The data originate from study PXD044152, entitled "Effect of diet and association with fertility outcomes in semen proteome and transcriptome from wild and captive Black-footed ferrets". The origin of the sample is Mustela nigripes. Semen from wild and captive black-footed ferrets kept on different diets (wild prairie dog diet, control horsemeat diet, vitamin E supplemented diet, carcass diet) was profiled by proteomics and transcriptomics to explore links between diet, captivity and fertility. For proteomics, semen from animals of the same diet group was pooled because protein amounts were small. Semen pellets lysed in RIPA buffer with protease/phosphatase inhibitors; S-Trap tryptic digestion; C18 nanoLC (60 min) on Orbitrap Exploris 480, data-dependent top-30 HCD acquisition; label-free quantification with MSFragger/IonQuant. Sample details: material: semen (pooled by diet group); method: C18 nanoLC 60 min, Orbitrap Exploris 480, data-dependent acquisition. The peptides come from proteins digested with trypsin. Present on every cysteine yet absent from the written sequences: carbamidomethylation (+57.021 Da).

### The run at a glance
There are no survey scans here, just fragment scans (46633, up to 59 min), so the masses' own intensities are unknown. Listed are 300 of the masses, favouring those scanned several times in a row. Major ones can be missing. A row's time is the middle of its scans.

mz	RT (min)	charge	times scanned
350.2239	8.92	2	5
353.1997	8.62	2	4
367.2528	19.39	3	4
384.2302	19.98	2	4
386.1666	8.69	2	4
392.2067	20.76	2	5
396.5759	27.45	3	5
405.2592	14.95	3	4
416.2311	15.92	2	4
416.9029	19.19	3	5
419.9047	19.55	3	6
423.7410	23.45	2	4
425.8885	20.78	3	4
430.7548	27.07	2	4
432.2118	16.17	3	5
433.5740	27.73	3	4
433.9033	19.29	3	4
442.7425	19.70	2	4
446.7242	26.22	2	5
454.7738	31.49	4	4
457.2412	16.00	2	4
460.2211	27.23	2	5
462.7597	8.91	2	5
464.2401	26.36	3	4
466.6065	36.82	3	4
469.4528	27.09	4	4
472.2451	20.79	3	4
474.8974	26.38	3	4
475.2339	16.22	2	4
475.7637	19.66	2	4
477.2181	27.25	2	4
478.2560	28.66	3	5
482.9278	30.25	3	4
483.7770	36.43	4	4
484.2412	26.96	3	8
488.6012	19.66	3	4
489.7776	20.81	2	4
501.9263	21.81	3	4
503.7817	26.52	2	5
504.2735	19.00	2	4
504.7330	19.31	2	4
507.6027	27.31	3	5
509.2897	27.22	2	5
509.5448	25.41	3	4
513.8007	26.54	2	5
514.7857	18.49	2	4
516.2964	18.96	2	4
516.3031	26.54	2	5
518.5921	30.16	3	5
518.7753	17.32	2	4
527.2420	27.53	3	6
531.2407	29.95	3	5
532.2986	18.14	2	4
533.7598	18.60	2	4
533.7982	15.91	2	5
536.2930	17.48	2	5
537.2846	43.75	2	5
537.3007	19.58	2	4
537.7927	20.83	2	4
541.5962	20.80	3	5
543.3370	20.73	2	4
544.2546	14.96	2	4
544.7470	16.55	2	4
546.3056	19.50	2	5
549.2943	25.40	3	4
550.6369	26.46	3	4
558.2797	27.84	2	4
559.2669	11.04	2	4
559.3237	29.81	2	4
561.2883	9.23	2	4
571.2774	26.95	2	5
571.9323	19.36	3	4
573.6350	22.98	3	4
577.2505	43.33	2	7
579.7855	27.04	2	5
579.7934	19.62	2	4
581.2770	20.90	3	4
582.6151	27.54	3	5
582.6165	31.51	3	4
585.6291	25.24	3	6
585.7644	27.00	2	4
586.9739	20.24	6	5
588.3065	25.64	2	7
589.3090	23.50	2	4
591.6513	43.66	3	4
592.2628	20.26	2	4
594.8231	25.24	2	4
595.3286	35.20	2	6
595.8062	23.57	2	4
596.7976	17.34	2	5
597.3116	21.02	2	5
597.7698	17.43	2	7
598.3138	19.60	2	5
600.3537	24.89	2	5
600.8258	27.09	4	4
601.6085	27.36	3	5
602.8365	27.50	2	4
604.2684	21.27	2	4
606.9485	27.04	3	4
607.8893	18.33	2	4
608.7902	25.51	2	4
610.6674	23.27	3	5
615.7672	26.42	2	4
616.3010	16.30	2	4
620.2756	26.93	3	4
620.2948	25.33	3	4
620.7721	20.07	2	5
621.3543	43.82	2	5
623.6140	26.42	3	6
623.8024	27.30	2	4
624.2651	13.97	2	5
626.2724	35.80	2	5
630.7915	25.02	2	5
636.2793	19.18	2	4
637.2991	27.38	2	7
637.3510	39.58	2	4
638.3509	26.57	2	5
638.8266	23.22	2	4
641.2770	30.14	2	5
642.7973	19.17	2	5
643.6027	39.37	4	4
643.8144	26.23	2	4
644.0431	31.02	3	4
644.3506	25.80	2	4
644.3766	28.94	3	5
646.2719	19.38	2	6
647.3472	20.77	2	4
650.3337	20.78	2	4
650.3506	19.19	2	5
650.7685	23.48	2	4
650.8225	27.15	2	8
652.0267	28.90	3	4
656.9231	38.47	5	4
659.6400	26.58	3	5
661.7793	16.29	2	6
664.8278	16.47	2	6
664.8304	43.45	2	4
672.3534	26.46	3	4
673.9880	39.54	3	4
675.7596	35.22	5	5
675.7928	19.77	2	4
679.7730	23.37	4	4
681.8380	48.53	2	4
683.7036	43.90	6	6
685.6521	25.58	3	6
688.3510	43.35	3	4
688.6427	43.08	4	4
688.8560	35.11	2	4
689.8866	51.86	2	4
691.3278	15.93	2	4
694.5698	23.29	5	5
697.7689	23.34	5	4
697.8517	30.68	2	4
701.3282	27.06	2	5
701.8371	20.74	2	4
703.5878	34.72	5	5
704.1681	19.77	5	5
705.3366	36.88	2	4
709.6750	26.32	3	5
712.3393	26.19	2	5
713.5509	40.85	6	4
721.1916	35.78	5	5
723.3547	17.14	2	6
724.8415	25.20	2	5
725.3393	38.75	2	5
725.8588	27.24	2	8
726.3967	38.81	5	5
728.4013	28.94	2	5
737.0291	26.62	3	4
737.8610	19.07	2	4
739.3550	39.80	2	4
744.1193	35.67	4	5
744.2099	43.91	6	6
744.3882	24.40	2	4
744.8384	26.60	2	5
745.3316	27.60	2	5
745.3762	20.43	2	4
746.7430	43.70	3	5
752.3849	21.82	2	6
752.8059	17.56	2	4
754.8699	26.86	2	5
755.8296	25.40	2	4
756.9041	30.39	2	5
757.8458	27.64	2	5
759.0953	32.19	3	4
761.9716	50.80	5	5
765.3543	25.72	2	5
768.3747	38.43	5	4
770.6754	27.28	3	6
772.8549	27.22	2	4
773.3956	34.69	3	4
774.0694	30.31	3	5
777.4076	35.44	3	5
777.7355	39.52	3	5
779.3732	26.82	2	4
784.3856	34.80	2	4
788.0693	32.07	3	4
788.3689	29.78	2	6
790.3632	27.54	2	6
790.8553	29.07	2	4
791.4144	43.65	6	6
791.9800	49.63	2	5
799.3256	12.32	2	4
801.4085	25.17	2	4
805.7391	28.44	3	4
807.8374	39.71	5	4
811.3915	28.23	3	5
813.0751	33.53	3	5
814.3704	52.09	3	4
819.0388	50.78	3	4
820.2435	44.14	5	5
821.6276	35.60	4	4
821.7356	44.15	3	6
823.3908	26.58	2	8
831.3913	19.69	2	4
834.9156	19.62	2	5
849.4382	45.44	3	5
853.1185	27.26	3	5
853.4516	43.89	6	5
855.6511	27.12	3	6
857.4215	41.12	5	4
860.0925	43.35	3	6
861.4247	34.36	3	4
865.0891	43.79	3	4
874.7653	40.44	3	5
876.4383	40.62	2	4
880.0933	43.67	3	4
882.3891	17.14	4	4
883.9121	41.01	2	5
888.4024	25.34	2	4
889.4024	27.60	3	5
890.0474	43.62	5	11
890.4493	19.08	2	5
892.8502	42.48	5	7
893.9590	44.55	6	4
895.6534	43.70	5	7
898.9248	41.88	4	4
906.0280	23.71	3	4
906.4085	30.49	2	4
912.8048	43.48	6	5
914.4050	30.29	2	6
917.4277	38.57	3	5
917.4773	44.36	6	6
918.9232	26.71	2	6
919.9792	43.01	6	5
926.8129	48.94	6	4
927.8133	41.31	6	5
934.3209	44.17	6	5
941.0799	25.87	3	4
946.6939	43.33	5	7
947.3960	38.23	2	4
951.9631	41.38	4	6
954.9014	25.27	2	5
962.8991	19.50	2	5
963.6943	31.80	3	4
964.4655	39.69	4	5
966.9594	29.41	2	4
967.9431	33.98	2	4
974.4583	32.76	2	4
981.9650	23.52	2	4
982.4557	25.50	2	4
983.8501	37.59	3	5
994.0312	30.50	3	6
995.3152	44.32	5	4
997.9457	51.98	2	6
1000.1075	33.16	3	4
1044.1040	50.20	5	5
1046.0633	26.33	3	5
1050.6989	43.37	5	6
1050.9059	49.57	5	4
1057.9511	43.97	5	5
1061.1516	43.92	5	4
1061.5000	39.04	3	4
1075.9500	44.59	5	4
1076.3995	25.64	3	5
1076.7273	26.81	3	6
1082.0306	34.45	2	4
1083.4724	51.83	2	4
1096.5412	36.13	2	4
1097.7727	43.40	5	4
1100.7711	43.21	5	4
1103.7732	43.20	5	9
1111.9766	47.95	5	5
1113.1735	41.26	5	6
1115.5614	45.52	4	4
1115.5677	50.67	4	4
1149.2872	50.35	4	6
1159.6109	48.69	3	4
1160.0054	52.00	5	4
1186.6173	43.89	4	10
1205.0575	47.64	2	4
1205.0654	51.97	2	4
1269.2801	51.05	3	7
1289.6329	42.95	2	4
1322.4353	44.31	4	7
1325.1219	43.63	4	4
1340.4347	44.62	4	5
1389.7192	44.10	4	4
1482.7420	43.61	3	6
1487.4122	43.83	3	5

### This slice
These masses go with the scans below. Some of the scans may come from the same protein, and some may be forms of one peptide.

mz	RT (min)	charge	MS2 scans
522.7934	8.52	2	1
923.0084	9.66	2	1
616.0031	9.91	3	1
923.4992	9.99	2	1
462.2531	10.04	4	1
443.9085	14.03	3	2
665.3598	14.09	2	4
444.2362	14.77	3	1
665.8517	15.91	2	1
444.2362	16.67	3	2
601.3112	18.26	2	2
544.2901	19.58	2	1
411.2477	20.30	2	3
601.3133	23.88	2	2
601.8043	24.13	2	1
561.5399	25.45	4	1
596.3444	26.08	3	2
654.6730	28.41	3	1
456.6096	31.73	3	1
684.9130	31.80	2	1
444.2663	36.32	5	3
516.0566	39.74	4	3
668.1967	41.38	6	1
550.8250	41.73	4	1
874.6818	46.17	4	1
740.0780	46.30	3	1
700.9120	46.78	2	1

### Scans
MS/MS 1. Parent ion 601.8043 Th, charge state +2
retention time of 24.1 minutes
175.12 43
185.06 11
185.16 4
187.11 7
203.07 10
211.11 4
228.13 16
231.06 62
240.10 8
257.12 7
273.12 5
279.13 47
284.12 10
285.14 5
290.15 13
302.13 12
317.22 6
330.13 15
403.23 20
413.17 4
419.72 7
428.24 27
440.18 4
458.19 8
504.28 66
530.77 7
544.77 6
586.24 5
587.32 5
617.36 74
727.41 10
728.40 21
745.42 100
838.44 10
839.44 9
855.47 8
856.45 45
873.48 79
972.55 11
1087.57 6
Potential peptides:
1. N(deam)DVQQLTLDR, almost certain, 99%
From: Mucin-7 (MUC7, A0A8U0V1Y4, Mustela putorius)
Explained peaks:
m/z 175.12: y1
m/z 290.15: y2
m/z 403.23: y3
m/z 504.28: y4
m/z 617.36: y5
m/z 745.42: y6
m/z 873.48: y7
m/z 972.55: y8
m/z 1087.57: y9
m/z 231.06: b2
m/z 330.13: b3
m/z 458.19: b4
m/z 586.24: b5
m/z 273.12: y2-NH3
m/z 727.41: y6-H2O
m/z 728.40: y6-NH3
m/z 855.47: y7-H2O
m/z 856.45: y7-NH3
m/z 428.24: y7-H2O^2+
m/z 440.18: b4-H2O
m/z 203.07: a2
m/z 302.13: a3
m/z 228.13: VQ internal

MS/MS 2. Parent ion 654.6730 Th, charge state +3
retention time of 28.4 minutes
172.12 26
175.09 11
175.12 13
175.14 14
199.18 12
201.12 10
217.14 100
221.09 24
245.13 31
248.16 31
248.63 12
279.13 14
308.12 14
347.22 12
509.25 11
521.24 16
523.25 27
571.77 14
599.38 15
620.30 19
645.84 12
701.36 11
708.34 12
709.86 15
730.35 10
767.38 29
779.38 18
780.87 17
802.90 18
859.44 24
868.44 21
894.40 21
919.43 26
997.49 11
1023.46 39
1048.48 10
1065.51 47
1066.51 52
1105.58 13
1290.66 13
Potential peptides:
1. MLLADQGQSWKEEVVTK, almost certain, 99%
From: Glutathione S-transferase (LOC101673784, A0A8U0UPL9, Mustela putorius)
Explained peaks:
m/z 248.16: y2
m/z 347.22: y3
m/z 1105.58: y9
m/z 1290.66: y11
m/z 645.84: y11^2+
m/z 709.86: y12^2+
m/z 767.38: y13^2+
m/z 802.90: y14^2+
m/z 859.44: y15^2+
m/z 245.13: b2
m/z 701.36: y12-NH3^2+
m/z 217.14: a2

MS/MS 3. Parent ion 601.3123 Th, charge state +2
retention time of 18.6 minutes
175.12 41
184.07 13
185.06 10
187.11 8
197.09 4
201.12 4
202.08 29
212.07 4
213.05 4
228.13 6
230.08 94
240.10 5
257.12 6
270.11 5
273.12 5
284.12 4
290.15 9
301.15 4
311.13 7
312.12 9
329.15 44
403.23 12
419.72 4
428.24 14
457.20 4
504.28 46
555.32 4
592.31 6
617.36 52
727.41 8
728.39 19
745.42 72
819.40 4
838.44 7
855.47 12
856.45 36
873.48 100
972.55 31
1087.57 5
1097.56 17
Compared with scan 1, this peptide measures about 0.98 Da lighter. Recurring here: scan 1's y2, y3, y4, y5, y6, y7, y8 and y9. Shifted by that mass: scan 1's b2 to 230.08, b3 to 329.15, b4 to 457.20.
Potential peptides:
1. NDVQQLTLDR, almost certain, 99%
From: Mucin-7 (MUC7, A0A8U0V1Y4, Mustela putorius)
Explained peaks:
m/z 175.12: y1
m/z 290.15: y2
m/z 403.23: y3
m/z 504.28: y4
m/z 617.36: y5
m/z 745.42: y6
m/z 873.48: y7
m/z 972.55: y8
m/z 1087.57: y9
m/z 230.08: b2
m/z 329.15: b3
m/z 457.20: b4
m/z 273.12: y2-NH3
m/z 727.41: y6-H2O
m/z 728.39: y6-NH3
m/z 855.47: y7-H2O
m/z 856.45: y7-NH3
m/z 428.24: y7-H2O^2+
m/z 212.07: b2-H2O
m/z 213.05: b2-NH3
m/z 311.13: b3-H2O
m/z 312.12: b3-NH3
m/z 202.08: a2
m/z 301.15: a3
m/z 592.31: p-H2O^2+
m/z 228.13: VQ internal
m/z 257.12: QQ internal

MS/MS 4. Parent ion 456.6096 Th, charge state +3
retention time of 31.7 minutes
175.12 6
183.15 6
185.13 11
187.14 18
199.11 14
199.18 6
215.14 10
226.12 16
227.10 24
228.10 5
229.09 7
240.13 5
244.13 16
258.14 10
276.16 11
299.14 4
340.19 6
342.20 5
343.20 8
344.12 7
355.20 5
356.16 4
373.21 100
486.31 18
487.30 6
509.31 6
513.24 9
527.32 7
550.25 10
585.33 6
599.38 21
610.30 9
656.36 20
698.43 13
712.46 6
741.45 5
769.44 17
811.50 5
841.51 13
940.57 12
Potential peptides:
1. ALDKVELLLPEK, almost certain, 99%
From: Mitochondrial pyruvate carrier (MPC2, A0A8U0VAC9, Mustela putorius)
Explained peaks:
m/z 276.16: y2
m/z 373.21: y3
m/z 599.38: y5
m/z 712.46: y6
m/z 841.51: y7
m/z 940.57: y8
m/z 185.13: b2
m/z 527.32: b5
m/z 656.36: b6
m/z 769.44: b7
m/z 258.14: y2-H2O
m/z 355.20: y3-H2O
m/z 509.31: b5-H2O
m/z 741.45: a7
m/z 199.11: PE-CO internal
m/z 227.10: PE internal
m/z 244.13: DK internal
m/z 340.19: LPE internal
m/z 342.20: VEL internal
m/z 343.20: DKV internal

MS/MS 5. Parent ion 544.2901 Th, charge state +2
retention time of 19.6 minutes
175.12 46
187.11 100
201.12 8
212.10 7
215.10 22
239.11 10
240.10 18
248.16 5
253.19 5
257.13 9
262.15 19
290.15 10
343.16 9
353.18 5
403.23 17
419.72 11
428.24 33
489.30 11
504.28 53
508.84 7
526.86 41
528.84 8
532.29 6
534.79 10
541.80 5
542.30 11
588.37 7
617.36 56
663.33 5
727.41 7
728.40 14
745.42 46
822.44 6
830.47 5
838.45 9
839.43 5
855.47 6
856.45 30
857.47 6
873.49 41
Compared with scan 3, the neutral mass is about 114.04 Da lighter. Shared peaks include that scan's y1, y2, y3, y4, y5, y6 and y7. Moved by the same mass: that scan's b3 to 215.10 (b2 here), b4 to 343.16 (b3 here).
Potential peptides:
1. DVQQLTLDR, almost certain, 99%
From: Mucin-7 (MUC7, A0A8U0V1Y4, Mustela putorius)
Explained peaks:
m/z 175.12: y1
m/z 290.15: y2
m/z 403.23: y3
m/z 504.28: y4
m/z 617.36: y5
m/z 745.42: y6
m/z 873.49: y7
m/z 215.10: b2
m/z 343.16: b3
m/z 727.41: y6-H2O
m/z 728.40: y6-NH3
m/z 855.47: y7-H2O
m/z 856.45: y7-NH3
m/z 428.24: y7-H2O^2+
m/z 187.11: a2
m/z 257.13: QQ internal

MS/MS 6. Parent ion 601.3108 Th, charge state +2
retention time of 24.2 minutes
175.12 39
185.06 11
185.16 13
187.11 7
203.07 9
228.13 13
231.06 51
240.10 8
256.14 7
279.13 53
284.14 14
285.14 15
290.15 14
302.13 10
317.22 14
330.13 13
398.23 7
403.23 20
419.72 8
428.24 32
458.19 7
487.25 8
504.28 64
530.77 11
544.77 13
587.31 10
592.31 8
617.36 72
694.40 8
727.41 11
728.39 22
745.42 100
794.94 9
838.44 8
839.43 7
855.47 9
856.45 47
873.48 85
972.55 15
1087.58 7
Same precursor as scan 3, but 6 min later. Shared peaks include that scan's y2, y3, y4, y5, y6, y7, y8 and y9.
Potential peptides:
1. NDVQQLTLDR, almost certain, 99%
From: Mucin-7 (MUC7, A0A8U0V1Y4, Mustela putorius)
Explained peaks:
m/z 175.12: y1
m/z 290.15: y2
m/z 403.23: y3
m/z 504.28: y4
m/z 617.36: y5
m/z 745.42: y6
m/z 873.48: y7
m/z 972.55: y8
m/z 1087.58: y9
m/z 487.25: y4-NH3
m/z 727.41: y6-H2O
m/z 728.39: y6-NH3
m/z 855.47: y7-H2O
m/z 856.45: y7-NH3
m/z 428.24: y7-H2O^2+
m/z 592.31: p-H2O^2+
m/z 228.13: VQ internal

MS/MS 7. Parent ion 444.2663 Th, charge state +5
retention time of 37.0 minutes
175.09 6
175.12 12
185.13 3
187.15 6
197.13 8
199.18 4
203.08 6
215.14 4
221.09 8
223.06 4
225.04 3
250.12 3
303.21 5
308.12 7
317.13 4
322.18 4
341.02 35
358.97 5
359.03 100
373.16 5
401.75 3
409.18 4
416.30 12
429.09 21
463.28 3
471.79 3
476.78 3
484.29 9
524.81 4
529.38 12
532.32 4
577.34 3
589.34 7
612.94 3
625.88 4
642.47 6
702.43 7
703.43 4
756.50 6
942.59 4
Potential peptides:
1. QLLLHSKFPPNWNILIKR, almost certain, 99%
From: Mucin-7 (MUC7, A0A8U0V1Y4, Mustela putorius)
Explained peaks:
m/z 175.12: y1
m/z 303.21: y2
m/z 416.30: y3
m/z 529.38: y4
m/z 642.47: y5
m/z 756.50: y6
m/z 942.59: y7
m/z 471.79: y7^2+
m/z 577.34: y9^2+
m/z 625.88: y10^2+
m/z 484.29: b8^2+
m/z 463.28: y7-NH3^2+
m/z 401.75: b7-H2O^2+

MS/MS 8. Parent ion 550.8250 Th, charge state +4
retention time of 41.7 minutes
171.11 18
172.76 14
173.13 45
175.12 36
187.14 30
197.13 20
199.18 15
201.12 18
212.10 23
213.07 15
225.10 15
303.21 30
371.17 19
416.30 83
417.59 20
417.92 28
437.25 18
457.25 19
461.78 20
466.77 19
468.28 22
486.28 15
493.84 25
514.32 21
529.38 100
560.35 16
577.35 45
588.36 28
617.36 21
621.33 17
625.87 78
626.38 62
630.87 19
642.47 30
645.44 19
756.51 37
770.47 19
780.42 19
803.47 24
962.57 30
Against scan 7, the neutral mass is about 17.02 Da lighter. Recurring here: scan 7's y1, y2, y3, y4, y5, y6, y9^2+ and y10^2+.
Potential peptides:
1. (pyro)-QLLLHSKFPPNWNILIKR, almost certain, 99%
From: Mucin-7 (MUC7, A0A8U0V1Y4, Mustela putorius)
Explained peaks:
m/z 175.12: y1
m/z 303.21: y2
m/z 416.30: y3
m/z 529.38: y4
m/z 642.47: y5
m/z 756.51: y6
m/z 577.35: y9^2+
m/z 625.87: y10^2+
m/z 417.59: y10^3+
m/z 588.36: b5
m/z 803.47: b7
m/z 617.36: y10-NH3^2+
m/z 466.77: b8-H2O^2+
m/z 621.33: b11-NH3^2+
m/z 197.13: a2
m/z 212.10: PN internal
m/z 225.10: HS internal
m/z 417.92: y10^3+ M+1

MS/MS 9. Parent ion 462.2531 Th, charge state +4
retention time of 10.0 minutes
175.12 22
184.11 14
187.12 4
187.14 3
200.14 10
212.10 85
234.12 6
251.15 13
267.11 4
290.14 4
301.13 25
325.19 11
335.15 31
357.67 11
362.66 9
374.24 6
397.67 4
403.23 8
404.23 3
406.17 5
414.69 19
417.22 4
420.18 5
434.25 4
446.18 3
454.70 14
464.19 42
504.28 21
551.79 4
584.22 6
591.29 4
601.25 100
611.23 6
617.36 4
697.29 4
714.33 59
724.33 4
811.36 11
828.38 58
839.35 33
Relative to scan 1, this peptide measures about 643.39 Da heavier. Shared peaks include that scan's y1, y2, y3, y4 and y5.
Potential peptides:
1. IHHKKN(deam)DVQQLTLDR, about even, 60%
2. IHHKKNDVQ(deam)QLTLDR, less likely, 10%
3. IHHKKNDVQQ(deam)LTLDR, less likely, 5%
4. none of these, less likely, 25%
Localization is not certain.
From: Mucin-7 (MUC7, A0A8U0V1Y4, Mustela putorius), if the peptide is right
Explained peaks, assuming the first:
m/z 175.12: y1
m/z 290.14: y2
m/z 403.23: y3
m/z 504.28: y4
m/z 617.36: y5
m/z 251.15: b2

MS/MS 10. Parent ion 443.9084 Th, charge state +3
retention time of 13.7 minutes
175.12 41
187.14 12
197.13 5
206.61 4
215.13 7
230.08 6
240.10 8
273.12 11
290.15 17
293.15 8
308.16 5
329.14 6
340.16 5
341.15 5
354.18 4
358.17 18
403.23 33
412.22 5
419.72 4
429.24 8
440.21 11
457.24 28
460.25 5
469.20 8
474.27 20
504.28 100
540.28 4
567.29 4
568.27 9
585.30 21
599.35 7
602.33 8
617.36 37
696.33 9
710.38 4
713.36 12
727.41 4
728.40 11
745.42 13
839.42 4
Compared with scan 3, this peptide measures about 128.09 Da heavier. Recurring here: that scan's y1, y2, y3, y4, y5 and y6. Shifted by that mass: scan 3's b2 to 358.17 (b3 here), b3 to 457.24 (b4 here), b4 to 585.30 (b5 here).
Potential peptides:
1. KNDVQQLTLDR, almost certain, 99%
From: Mucin-7 (MUC7, A0A8U0V1Y4, Mustela putorius)
Explained peaks:
m/z 175.12: y1
m/z 290.15: y2
m/z 403.23: y3
m/z 504.28: y4
m/z 617.36: y5
m/z 745.42: y6
m/z 358.17: b3
m/z 457.24: b4
m/z 585.30: b5
m/z 293.15: b5^2+
m/z 713.36: b6
m/z 273.12: y2-NH3
m/z 599.35: y5-H2O
m/z 727.41: y6-H2O
m/z 728.40: y6-NH3
m/z 340.16: b3-H2O
m/z 341.15: b3-NH3
m/z 440.21: b4-NH3
m/z 567.29: b5-H2O
m/z 568.27: b5-NH3
m/z 696.33: b6-NH3
m/z 429.24: a4
m/z 230.08: ND internal
m/z 329.14: NDV internal

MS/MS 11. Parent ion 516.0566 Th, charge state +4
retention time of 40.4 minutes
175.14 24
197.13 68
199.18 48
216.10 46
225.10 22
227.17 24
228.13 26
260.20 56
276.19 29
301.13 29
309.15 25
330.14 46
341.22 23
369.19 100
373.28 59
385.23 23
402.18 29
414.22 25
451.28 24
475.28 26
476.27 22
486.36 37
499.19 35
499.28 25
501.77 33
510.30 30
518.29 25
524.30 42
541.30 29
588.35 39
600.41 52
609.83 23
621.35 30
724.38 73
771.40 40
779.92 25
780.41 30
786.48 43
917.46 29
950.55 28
Relative to scan 7, this peptide measures about 156.10 Da lighter. Shifted by that mass: scan 7's y3 to 260.20 (y2 here), y4 to 373.28 (y3 here), y6 to 600.41 (y5 here), y7 to 786.48 (y6 here).
Potential peptides:
1. QLLLHSKFPPNWNILIK, highly likely, 90%
From: Mucin-7 (MUC7, A0A8U0V1Y4, Mustela putorius)
Explained peaks:
m/z 260.20: y2
m/z 373.28: y3
m/z 486.36: y4
m/z 600.41: y5
m/z 786.48: y6
m/z 621.35: y10^2+
m/z 385.23: y6-NH3^2+
m/z 588.35: b5-NH3
m/z 950.55: b8-NH3
m/z 475.28: b8-H2O^2+
m/z 524.30: b9-NH3^2+
m/z 779.92: b13-NH3^2+
m/z 309.15: PPN internal

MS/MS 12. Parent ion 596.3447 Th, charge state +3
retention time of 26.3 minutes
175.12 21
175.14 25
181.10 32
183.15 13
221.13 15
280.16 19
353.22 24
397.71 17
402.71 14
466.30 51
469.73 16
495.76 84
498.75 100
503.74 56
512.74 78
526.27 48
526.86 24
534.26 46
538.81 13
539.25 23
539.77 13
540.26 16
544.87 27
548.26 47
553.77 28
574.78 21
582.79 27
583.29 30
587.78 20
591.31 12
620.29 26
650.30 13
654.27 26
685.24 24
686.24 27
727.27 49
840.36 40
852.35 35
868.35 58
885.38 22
Potential peptides: unassigned

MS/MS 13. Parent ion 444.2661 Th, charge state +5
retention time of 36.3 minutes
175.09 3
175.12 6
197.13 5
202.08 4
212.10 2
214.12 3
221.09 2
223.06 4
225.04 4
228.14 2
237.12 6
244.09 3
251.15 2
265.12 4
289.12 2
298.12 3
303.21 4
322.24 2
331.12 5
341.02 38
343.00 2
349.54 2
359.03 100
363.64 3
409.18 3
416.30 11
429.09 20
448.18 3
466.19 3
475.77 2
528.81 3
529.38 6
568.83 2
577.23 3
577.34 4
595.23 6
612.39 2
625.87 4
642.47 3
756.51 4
The same precursor as scan 7. Recurring here: that scan's y1, y2, y3, y4, y5, y6, y9^2+ and y10^2+.
Potential peptides:
1. QLLLHSKFPPNWNILIKR, almost certain, 99%
From: Mucin-7 (MUC7, A0A8U0V1Y4, Mustela putorius)
Explained peaks:
m/z 175.12: y1
m/z 303.21: y2
m/z 416.30: y3
m/z 529.38: y4
m/z 642.47: y5
m/z 756.51: y6
m/z 528.81: y8^2+
m/z 577.34: y9^2+
m/z 625.87: y10^2+
m/z 568.83: y9-NH3^2+
m/z 475.77: b8-NH3^2+

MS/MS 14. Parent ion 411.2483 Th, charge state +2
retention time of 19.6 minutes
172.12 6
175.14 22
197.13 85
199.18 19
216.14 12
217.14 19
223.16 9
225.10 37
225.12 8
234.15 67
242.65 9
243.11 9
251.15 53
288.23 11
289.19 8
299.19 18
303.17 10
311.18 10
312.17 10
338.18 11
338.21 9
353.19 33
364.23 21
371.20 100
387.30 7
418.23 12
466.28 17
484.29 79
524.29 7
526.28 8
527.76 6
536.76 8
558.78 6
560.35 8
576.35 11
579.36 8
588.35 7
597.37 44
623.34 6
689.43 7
Potential peptides:
1. (pyro)-QLLLHSK, almost certain, 99%
From: Mucin-7 (MUC7, A0A8U0V1Y4, Mustela putorius)
Explained peaks:
m/z 234.15: y2
m/z 371.20: y3
m/z 484.29: y4
m/z 242.65: y4^2+
m/z 597.37: y5
m/z 299.19: y5^2+
m/z 225.12: b2
m/z 338.21: b3
m/z 588.35: b5
m/z 216.14: y2-H2O
m/z 353.19: y3-H2O
m/z 466.28: y4-H2O
m/z 579.36: y5-H2O
m/z 197.13: a2
m/z 223.16: LH-CO internal
m/z 225.10: HS internal
m/z 251.15: LH internal
m/z 338.18: LHS internal
m/z 364.23: LLH internal

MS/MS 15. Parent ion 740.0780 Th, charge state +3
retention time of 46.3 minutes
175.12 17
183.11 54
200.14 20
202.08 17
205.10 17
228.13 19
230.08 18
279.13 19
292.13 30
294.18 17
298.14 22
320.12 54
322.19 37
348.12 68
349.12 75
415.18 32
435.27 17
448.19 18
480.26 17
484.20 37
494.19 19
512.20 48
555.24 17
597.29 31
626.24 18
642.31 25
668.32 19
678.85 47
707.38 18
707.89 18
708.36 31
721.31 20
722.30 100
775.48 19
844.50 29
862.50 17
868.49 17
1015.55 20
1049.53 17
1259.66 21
Potential peptides:
1. IAHILNLSPPLNLNPMWFK, almost certain, 99%
From: Hydroxysteroid dehydrogenase-like protein 2 (HSDL2, M3Y8L2, Mustela putorius)
Explained peaks:
m/z 294.18: y2
m/z 480.26: y3
m/z 708.36: y5
m/z 1049.53: y8
m/z 1259.66: y10
m/z 678.85: y11^2+
m/z 322.19: b3
m/z 435.27: b4
m/z 775.48: b7
m/z 862.50: b8
m/z 844.50: b8-H2O
m/z 415.18: PMW internal

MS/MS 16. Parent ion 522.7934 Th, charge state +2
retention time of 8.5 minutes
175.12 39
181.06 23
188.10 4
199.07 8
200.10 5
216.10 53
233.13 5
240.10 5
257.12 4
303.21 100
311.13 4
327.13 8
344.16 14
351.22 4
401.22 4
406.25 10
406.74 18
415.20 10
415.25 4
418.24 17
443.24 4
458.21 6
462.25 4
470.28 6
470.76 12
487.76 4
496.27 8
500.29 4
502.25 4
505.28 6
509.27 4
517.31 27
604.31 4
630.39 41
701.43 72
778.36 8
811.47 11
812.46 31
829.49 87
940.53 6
Potential peptides:
1. SQQALVDKR, almost certain, 99%
From: ATP synthase subunit b (ATP5PB, M3Y083, Mustela putorius)
Explained peaks:
m/z 175.12: y1
m/z 303.21: y2
m/z 418.24: y3
m/z 517.31: y4
m/z 630.39: y5
m/z 701.43: y6
m/z 351.22: y6^2+
m/z 829.49: y7
m/z 415.25: y7^2+
m/z 216.10: b2
m/z 344.16: b3
m/z 415.20: b4
m/z 401.22: y3-NH3
m/z 500.29: y4-NH3
m/z 811.47: y7-H2O
m/z 812.46: y7-NH3
m/z 406.25: y7-H2O^2+
m/z 406.74: y7-NH3^2+
m/z 470.28: y8-H2O^2+
m/z 470.76: y8-NH3^2+
m/z 199.07: b2-NH3
m/z 327.13: b3-NH3
m/z 188.10: a2
m/z 200.10: QA internal
m/z 257.12: QQ internal

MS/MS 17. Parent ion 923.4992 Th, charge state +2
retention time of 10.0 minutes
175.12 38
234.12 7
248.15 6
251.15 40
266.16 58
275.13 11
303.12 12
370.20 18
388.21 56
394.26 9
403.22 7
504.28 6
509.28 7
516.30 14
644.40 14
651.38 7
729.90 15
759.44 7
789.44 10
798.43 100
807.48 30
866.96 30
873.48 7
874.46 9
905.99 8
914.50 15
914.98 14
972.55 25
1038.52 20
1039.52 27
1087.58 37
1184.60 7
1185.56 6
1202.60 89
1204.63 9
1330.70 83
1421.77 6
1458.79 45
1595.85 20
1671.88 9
Against scan 1, the neutral mass is about 643.39 Da heavier. Shared peaks include scan 1's y1, y3, y4, y7, y8 and y9. Moved by the same mass: scan 1's b2 to 874.46 (b7 here).
Potential peptides:
1. IHHKKN(deam)DVQQLTLDR, almost certain, 99%
From: Mucin-7 (MUC7, A0A8U0V1Y4, Mustela putorius)
Explained peaks:
m/z 175.12: y1
m/z 403.22: y3
m/z 504.28: y4
m/z 873.48: y7
m/z 972.55: y8
m/z 1087.58: y9
m/z 1202.60: y10
m/z 1330.70: y11
m/z 1458.79: y12
m/z 729.90: y12^2+
m/z 1595.85: y13
m/z 798.43: y13^2+
m/z 866.96: y14^2+
m/z 251.15: b2
m/z 388.21: b3
m/z 516.30: b4
m/z 644.40: b5
m/z 759.44: b6
m/z 874.46: b7
m/z 1671.88: b14
m/z 1184.60: y10-H2O
m/z 1185.56: y10-NH3
m/z 370.20: b3-H2O
m/z 914.50: p-H2O^2+
m/z 914.98: p-NH3^2+
m/z 266.16: HK internal
m/z 275.13: HH internal
m/z 394.26: HKK internal
m/z 509.28: HKKN(deam) internal

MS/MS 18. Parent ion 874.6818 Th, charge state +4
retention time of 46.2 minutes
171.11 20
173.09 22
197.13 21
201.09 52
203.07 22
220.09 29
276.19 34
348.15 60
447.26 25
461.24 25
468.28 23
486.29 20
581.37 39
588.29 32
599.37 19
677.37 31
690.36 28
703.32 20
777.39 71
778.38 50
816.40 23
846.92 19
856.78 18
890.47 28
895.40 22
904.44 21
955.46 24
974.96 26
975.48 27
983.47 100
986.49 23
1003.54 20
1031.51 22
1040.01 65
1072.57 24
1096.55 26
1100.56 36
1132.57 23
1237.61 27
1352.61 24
Potential peptides:
1. AEFLVADASAEEAIIGTDVLQDHNAVLDFEHR, almost certain, 99%
From: Retroviral-like aspartic protease 1 (ASPRV1, A0A8U0NNI1, Mustela putorius)
Explained peaks:
m/z 588.29: y4
m/z 703.32: y5
m/z 816.40: y6
m/z 986.49: y8
m/z 1100.56: y9
m/z 1237.61: y10
m/z 1352.61: y11
m/z 846.92: y14^2+
m/z 983.47: y17^2+
m/z 1040.01: y18^2+
m/z 1096.55: y19^2+
m/z 201.09: b2
m/z 348.15: b3
m/z 461.24: b4
m/z 904.44: b9
m/z 975.48: b10
m/z 974.96: y17-NH3^2+
m/z 1031.51: y18-NH3^2+
m/z 173.09: a2
m/z 171.11: VA internal

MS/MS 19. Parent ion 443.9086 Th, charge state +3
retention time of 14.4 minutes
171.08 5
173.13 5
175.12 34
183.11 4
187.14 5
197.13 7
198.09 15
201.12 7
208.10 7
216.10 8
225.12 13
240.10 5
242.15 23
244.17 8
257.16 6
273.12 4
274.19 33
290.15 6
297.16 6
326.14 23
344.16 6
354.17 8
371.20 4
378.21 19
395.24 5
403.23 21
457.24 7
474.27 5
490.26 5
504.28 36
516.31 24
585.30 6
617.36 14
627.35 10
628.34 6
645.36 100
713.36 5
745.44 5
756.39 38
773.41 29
Same precursor as scan 10. Shared peaks include that scan's b4, b5, b6, y1, y2, y3, y4 and y5.
Potential peptides:
1. KNDVQQLTLDR, almost certain, 99%
From: Mucin-7 (MUC7, A0A8U0V1Y4, Mustela putorius)
Explained peaks:
m/z 175.12: y1
m/z 290.15: y2
m/z 403.23: y3
m/z 504.28: y4
m/z 617.36: y5
m/z 457.24: b4
m/z 585.30: b5
m/z 713.36: b6
m/z 273.12: y2-NH3
m/z 171.08: b3-NH3^2+

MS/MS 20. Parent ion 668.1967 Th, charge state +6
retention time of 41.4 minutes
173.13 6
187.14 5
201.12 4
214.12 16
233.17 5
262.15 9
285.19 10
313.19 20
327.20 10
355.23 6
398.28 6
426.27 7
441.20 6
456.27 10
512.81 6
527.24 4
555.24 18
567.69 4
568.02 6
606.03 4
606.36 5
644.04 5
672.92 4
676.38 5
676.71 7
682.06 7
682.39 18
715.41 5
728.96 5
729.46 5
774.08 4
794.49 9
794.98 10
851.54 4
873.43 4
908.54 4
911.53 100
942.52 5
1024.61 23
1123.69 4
Potential peptides: not identified

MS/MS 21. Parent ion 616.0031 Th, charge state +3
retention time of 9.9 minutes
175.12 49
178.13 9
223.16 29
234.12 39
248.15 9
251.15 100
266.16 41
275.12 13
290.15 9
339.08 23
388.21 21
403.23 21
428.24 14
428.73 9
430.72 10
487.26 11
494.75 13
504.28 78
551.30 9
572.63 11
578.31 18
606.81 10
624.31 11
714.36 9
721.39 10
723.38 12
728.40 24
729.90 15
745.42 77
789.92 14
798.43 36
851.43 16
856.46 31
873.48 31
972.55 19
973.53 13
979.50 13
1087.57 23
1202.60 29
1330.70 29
Same neutral mass as scan 17, at another charge and at about the same time. Shared peaks include scan 17's y4, y7, y8, y9, y10, y11, y12^2+ and y13^2+.
Potential peptides:
1. IHHKKN(deam)DVQQLTLDR, highly likely, 90%
2. IHHKKNDVQ(deam)QLTLDR, less likely, 5%
Localization is not certain.
From: Mucin-7 (MUC7, A0A8U0V1Y4, Mustela putorius)
Explained peaks, assuming the first:
m/z 175.12: y1
m/z 290.15: y2
m/z 403.23: y3
m/z 504.28: y4
m/z 745.42: y6
m/z 873.48: y7
m/z 972.55: y8
m/z 1087.57: y9
m/z 1202.60: y10
m/z 1330.70: y11
m/z 729.90: y12^2+
m/z 798.43: y13^2+
m/z 578.31: y14^3+
m/z 251.15: b2
m/z 388.21: b3
m/z 973.53: b8
m/z 551.30: b9^2+
m/z 728.40: y6-NH3
m/z 428.24: y7-H2O^2+
m/z 721.39: y12-NH3^2+
m/z 789.92: y13-NH3^2+
m/z 606.81: b10-NH3^2+
m/z 223.16: a2
m/z 266.16: HK internal
m/z 275.12: HH internal

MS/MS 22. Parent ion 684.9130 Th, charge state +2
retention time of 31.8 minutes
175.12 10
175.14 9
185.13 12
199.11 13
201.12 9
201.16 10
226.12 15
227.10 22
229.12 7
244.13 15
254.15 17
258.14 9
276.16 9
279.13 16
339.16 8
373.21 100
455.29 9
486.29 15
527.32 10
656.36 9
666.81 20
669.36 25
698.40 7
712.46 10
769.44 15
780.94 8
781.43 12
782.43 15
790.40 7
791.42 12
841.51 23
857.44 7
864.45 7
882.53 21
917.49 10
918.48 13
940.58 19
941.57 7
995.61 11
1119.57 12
Potential peptides:
1. ALDKVELLLPEK picked at isotope +1, almost certain, 99%
From: Mitochondrial pyruvate carrier (MPC2, A0A8U0VAC9, Mustela putorius)
Explained peaks:
m/z 276.16: y2
m/z 373.21: y3
m/z 486.29: y4
m/z 712.46: y6
m/z 841.51: y7
m/z 940.58: y8
m/z 185.13: b2
m/z 527.32: b5
m/z 656.36: b6
m/z 769.44: b7
m/z 882.53: b8
m/z 995.61: b9
m/z 258.14: y2-H2O
m/z 199.11: PE-CO internal
m/z 201.12: LD-CO internal
m/z 227.10: PE internal
m/z 229.12: LD internal
m/z 244.13: DK internal
m/z 455.29: VELL internal

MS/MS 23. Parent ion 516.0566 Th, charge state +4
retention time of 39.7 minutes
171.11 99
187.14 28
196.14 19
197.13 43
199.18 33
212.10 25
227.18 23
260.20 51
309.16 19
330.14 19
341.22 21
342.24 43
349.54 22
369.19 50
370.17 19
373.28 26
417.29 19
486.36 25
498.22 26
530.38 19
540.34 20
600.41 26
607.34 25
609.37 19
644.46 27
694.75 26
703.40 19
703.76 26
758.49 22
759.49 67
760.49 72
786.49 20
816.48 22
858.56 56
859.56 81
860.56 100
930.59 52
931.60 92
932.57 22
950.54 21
The same precursor as scan 11. Shared peaks include scan 11's y2, y3, y4, y5 and y6.
Potential peptides:
1. QLLLHSKFPPNWNILIK, highly likely, 90%
From: Mucin-7 (MUC7, A0A8U0V1Y4, Mustela putorius)
Explained peaks:
m/z 260.20: y2
m/z 373.28: y3
m/z 187.14: y3^2+
m/z 486.36: y4
m/z 600.41: y5
m/z 786.49: y6
m/z 950.54: b8-NH3

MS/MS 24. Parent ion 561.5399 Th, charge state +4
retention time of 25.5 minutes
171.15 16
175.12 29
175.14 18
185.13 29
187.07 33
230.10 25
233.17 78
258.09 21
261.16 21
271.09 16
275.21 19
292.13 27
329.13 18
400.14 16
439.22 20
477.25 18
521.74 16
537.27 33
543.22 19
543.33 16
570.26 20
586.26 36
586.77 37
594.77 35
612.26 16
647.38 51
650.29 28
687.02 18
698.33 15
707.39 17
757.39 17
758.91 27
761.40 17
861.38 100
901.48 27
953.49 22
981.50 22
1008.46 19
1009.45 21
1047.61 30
Potential peptides:
1. ALPCAVDVRDEEQISDAVKK, highly likely, 90%
From: Hydroxysteroid dehydrogenase-like protein 2 (HSDL2, M3Y8L2, Mustela putorius)
Explained peaks:
m/z 275.21: y2
m/z 647.38: y6
m/z 758.91: y13^2+
m/z 901.48: y16^2+
m/z 981.50: y17^2+
m/z 687.02: y18^3+
m/z 185.13: b2
m/z 543.33: y5-NH3

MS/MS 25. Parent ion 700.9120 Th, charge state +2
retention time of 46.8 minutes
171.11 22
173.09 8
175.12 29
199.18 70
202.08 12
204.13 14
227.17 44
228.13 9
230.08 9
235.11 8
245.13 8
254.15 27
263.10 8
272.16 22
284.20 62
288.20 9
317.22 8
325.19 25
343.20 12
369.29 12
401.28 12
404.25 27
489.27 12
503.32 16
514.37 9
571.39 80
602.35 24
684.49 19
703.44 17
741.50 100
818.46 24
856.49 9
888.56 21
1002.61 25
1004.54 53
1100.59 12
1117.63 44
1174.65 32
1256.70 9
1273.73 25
Potential peptides:
1. ILGIWDTVVSLGK, almost certain, 99%
From: Retroviral-like aspartic protease 1 (ASPRV1, A0A8U0NNI1, Mustela putorius)
Explained peaks:
m/z 204.13: y2
m/z 317.22: y3
m/z 404.25: y4
m/z 503.32: y5
m/z 818.46: y8
m/z 1004.54: y9
m/z 1117.63: y10
m/z 1174.65: y11
m/z 227.17: b2
m/z 284.20: b3
m/z 1100.59: y10-NH3
m/z 199.18: a2
Likely also present: GLTAVSNNAGVDNFGLGLLLR (3+), giving b2 171.11, y1 175.12, b3 272.16, y2 288.20, y3 401.28, y4 514.37, y5 571.39, y7 741.50, y8 888.56, y9 1002.61, y12 1273.73

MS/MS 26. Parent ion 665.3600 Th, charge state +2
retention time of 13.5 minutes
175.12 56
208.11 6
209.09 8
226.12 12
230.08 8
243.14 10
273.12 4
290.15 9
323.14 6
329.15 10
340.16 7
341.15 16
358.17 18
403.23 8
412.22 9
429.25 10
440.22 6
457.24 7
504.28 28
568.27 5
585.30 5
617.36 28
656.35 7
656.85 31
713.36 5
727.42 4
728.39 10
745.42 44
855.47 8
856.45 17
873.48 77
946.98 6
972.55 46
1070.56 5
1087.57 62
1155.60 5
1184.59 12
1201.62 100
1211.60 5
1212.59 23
Same neutral mass as scan 19, at another charge. Shared peaks include scan 19's b4, b5, b6, y1, y2, y3, y4 and y5.
Potential peptides:
1. KNDVQQLTLDR, almost certain, 99%
From: Mucin-7 (MUC7, A0A8U0V1Y4, Mustela putorius)
Explained peaks:
m/z 175.12: y1
m/z 290.15: y2
m/z 403.23: y3
m/z 504.28: y4
m/z 617.36: y5
m/z 745.42: y6
m/z 873.48: y7
m/z 972.55: y8
m/z 1087.57: y9
m/z 1201.62: y10
m/z 243.14: b2
m/z 358.17: b3
m/z 457.24: b4
m/z 585.30: b5
m/z 713.36: b6
m/z 1155.60: b10
m/z 273.12: y2-NH3
m/z 727.42: y6-H2O
m/z 728.39: y6-NH3
m/z 855.47: y7-H2O
m/z 856.45: y7-NH3
m/z 1070.56: y9-NH3
m/z 1184.59: y10-NH3
m/z 226.12: b2-NH3
m/z 340.16: b3-H2O
m/z 341.15: b3-NH3
m/z 440.22: b4-NH3
m/z 568.27: b5-NH3
m/z 429.25: a4
m/z 656.35: p-H2O^2+
m/z 656.85: p-NH3^2+
m/z 230.08: ND internal
m/z 329.15: NDV internal

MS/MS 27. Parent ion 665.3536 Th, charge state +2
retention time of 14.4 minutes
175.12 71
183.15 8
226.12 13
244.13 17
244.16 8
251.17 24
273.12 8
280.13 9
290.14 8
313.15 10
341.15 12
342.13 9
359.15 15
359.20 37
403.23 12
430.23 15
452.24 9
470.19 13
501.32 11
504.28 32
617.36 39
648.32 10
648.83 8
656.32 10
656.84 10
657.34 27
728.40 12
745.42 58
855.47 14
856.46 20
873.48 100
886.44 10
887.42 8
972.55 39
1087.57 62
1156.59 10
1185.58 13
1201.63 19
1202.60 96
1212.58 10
Same neutral mass as scan 10, at another charge. Shared peaks include that scan's y1, y2, y3, y4, y5 and y6.
Potential peptides:
1. KNDVQQLTLDR, highly likely, 90%
From: Mucin-7 (MUC7, A0A8U0V1Y4, Mustela putorius)
Explained peaks:
m/z 175.12: y1
m/z 290.14: y2
m/z 403.23: y3
m/z 504.28: y4
m/z 617.36: y5
m/z 745.42: y6
m/z 873.48: y7
m/z 972.55: y8
m/z 1087.57: y9
m/z 1201.63: y10
m/z 273.12: y2-NH3
m/z 728.40: y6-NH3
m/z 855.47: y7-H2O
m/z 856.46: y7-NH3
m/z 226.12: b2-NH3
m/z 341.15: b3-NH3
m/z 656.84: p-NH3^2+

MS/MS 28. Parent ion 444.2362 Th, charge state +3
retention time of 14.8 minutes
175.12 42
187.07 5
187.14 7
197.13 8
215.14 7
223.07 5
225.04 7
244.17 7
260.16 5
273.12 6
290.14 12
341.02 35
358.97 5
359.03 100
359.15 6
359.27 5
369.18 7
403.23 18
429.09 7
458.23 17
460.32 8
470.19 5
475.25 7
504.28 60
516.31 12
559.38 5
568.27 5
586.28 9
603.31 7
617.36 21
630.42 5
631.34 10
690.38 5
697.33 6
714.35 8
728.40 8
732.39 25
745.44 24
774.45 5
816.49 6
Compared with scan 26, the neutral mass is about 0.98 Da heavier. The peaks in common include that scan's y1, y2, y3, y4 and y5. Shifted by that mass: scan 26's b3 to 359.15, b4 to 458.23, b5 to 586.28, b6 to 714.35.
Potential peptides:
1. KN(deam)DVQQLTLDR, almost certain, 98%
From: Mucin-7 (MUC7, A0A8U0V1Y4, Mustela putorius)
Explained peaks:
m/z 175.12: y1
m/z 290.14: y2
m/z 403.23: y3
m/z 504.28: y4
m/z 617.36: y5
m/z 359.15: b3
m/z 458.23: b4
m/z 586.28: b5
m/z 714.35: b6
m/z 273.12: y2-NH3
m/z 728.40: y6-NH3
m/z 568.27: b5-H2O
m/z 697.33: b6-NH3

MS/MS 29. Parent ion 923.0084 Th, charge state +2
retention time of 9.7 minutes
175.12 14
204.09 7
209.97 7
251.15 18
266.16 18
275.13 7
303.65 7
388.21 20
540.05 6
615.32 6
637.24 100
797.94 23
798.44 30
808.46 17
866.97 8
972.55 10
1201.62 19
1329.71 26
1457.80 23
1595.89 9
Against scan 17, the neutral mass is about 0.98 Da lighter. The peaks in common include scan 17's b2, b3 and y1. Shifted by that mass, divided by the ion's charge: scan 17's y10 to 1201.62, y11 to 1329.71, y12 to 1457.80, y13^2+ to 797.94.
Potential peptides:
1. IHHKKNDVQQLTLDR, highly likely, 90%
From: Mucin-7 (MUC7, A0A8U0V1Y4, Mustela putorius)
Explained peaks:
m/z 175.12: y1
m/z 1201.62: y10
m/z 1329.71: y11
m/z 1457.80: y12
m/z 797.94: y13^2+
m/z 251.15: b2
m/z 388.21: b3
m/z 266.16: HK internal
m/z 798.44: y13^2+ M+1

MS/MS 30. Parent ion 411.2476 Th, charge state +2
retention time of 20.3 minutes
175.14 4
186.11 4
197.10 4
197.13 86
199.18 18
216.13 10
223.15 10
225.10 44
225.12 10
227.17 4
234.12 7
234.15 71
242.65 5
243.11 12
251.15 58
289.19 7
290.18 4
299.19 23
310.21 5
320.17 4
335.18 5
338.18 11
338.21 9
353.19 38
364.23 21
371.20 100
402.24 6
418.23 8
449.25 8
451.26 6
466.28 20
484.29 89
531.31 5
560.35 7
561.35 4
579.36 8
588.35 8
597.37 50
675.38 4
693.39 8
Same precursor as scan 14. Shared peaks include that scan's b3, b5, y2, y3, y4, y4^2+, y5 and y5^2+.
Potential peptides:
1. (pyro)-QLLLHSK, almost certain, 99%
From: Mucin-7 (MUC7, A0A8U0V1Y4, Mustela putorius)
Explained peaks:
m/z 234.15: y2
m/z 371.20: y3
m/z 484.29: y4
m/z 242.65: y4^2+
m/z 597.37: y5
m/z 299.19: y5^2+
m/z 225.12: b2
m/z 338.21: b3
m/z 588.35: b5
m/z 675.38: b6
m/z 216.13: y2-H2O
m/z 353.19: y3-H2O
m/z 466.28: y4-H2O
m/z 579.36: y5-H2O
m/z 290.18: y5-H2O^2+
m/z 197.13: a2
m/z 310.21: a3
m/z 560.35: a5
m/z 402.24: p-H2O^2+
m/z 197.10: HS-CO internal
m/z 199.18: LL-CO internal
m/z 223.15: LH-CO internal
m/z 225.10: HS internal
m/z 227.17: LL internal
m/z 251.15: LH internal
m/z 320.17: LHS-H2O internal
m/z 338.18: LHS internal
m/z 364.23: LLH internal
m/z 451.26: LLHS internal

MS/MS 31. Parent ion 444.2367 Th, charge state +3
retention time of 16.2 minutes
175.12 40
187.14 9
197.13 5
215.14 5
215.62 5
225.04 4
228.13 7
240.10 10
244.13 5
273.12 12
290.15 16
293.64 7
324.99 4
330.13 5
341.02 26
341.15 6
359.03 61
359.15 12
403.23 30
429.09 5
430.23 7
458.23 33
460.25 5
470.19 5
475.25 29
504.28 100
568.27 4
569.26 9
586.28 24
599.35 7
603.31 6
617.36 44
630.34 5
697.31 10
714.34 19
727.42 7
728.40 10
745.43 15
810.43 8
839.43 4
The same precursor as scan 28. The peaks in common include scan 28's b4, b5, b6, y1, y2, y3, y4 and y5.
Potential peptides:
1. KN(deam)DVQQLTLDR, almost certain, 98%
From: Mucin-7 (MUC7, A0A8U0V1Y4, Mustela putorius)
Explained peaks:
m/z 175.12: y1
m/z 290.15: y2
m/z 403.23: y3
m/z 504.28: y4
m/z 617.36: y5
m/z 745.43: y6
m/z 244.13: b2
m/z 359.15: b3
m/z 458.23: b4
m/z 586.28: b5
m/z 293.64: b5^2+
m/z 714.34: b6
m/z 273.12: y2-NH3
m/z 599.35: y5-H2O
m/z 727.42: y6-H2O
m/z 728.40: y6-NH3
m/z 341.15: b3-H2O
m/z 568.27: b5-H2O
m/z 569.26: b5-NH3
m/z 697.31: b6-NH3
m/z 430.23: a4
m/z 187.14: LT-CO internal
m/z 197.13: LT-H2O internal
m/z 215.14: LT internal
m/z 228.13: VQ internal
m/z 330.13: N(deam)DV internal

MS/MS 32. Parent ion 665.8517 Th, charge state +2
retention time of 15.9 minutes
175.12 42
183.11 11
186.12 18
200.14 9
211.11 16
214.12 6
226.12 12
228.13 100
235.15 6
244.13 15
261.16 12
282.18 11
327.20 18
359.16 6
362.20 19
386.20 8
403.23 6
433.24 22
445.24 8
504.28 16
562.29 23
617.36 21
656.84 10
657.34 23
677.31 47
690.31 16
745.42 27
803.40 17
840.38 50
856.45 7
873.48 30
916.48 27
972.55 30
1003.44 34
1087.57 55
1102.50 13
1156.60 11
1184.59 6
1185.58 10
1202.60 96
The same neutral mass as scan 31, at another charge and at about the same time. Shared peaks include scan 31's b2, b3, y1, y3, y4, y5 and y6.
Potential peptides:
1. KN(deam)DVQQLTLDR, almost certain, 99%
From: Mucin-7 (MUC7, A0A8U0V1Y4, Mustela putorius)
Explained peaks:
m/z 175.12: y1
m/z 403.23: y3
m/z 504.28: y4
m/z 617.36: y5
m/z 745.42: y6
m/z 873.48: y7
m/z 972.55: y8
m/z 1087.57: y9
m/z 1202.60: y10
m/z 244.13: b2
m/z 359.16: b3
m/z 386.20: y3-NH3
m/z 856.45: y7-NH3
m/z 1184.59: y10-H2O
m/z 1185.58: y10-NH3
m/z 226.12: b2-H2O
m/z 656.84: p-H2O^2+
m/z 657.34: p-NH3^2+
m/z 200.14: VQ-CO internal
m/z 228.13: VQ internal

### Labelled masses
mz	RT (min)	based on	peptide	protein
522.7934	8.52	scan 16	SQQALVDKR	ATP5PB
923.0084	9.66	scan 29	IHHKKNDVQQLTLDR	MUC7
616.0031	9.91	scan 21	IHHKKN(deam)DVQQLTLDR (site uncertain)	MUC7
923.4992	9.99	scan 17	IHHKKN(deam)DVQQLTLDR	MUC7
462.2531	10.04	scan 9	IHHKKN(deam)DVQQLTLDR (uncertain)	MUC7, if the peptide is right
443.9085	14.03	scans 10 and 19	KNDVQQLTLDR	MUC7
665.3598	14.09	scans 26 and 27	KNDVQQLTLDR	MUC7
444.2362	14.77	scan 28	KN(deam)DVQQLTLDR	MUC7
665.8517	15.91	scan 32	KN(deam)DVQQLTLDR	MUC7
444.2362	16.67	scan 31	KN(deam)DVQQLTLDR	MUC7
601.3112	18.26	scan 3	NDVQQLTLDR	MUC7
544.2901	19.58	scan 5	DVQQLTLDR	MUC7
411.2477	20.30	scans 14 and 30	(pyro)-QLLLHSK	MUC7
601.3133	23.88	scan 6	NDVQQLTLDR	MUC7
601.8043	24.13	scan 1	N(deam)DVQQLTLDR	MUC7
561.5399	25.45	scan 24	ALPCAVDVRDEEQISDAVKK	HSDL2
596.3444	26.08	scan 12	unlabelled	-
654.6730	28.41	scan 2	MLLADQGQSWKEEVVTK	Glutathione S-transferase (A0A8U0UPL9)
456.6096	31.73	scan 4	ALDKVELLLPEK	MPC2
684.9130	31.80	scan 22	ALDKVELLLPEK picked at isotope +1	MPC2
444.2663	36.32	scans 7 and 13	QLLLHSKFPPNWNILIKR	MUC7
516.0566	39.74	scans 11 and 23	QLLLHSKFPPNWNILIK	MUC7
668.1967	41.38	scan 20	unlabelled	-
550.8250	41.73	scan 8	(pyro)-QLLLHSKFPPNWNILIKR	MUC7
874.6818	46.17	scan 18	AEFLVADASAEEAIIGTDVLQDHNAVLDFEHR	ASPRV1
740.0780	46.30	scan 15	IAHILNLSPPLNLNPMWFK	HSDL2
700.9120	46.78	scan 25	ILGIWDTVVSLGK	ASPRV1

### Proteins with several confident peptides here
- Scans 1, 3, 5, 6, 7, 8, 10, 11, 13, 14, 17, 19, 21, 23, 26, 27, 28, 29, 30, 31 and 32: 7 peptides of Mucin-7 (MUC7, A0A8U0V1Y4, Mustela putorius). These scans cover residues 29-61 of its 346 residues. Scan 9 may belong here too.
- Scans 15 and 24: 2 peptides of Hydroxysteroid dehydrogenase-like protein 2 (HSDL2, M3Y8L2, Mustela putorius). These scans cover residues 68-87 and 145-163 of its 418 residues.
- Scans 18 and 25: 2 peptides of Retroviral-like aspartic protease 1 (ASPRV1, A0A8U0NNI1, Mustela putorius). These scans cover residues 169-181 and 186-217 of its 259 residues.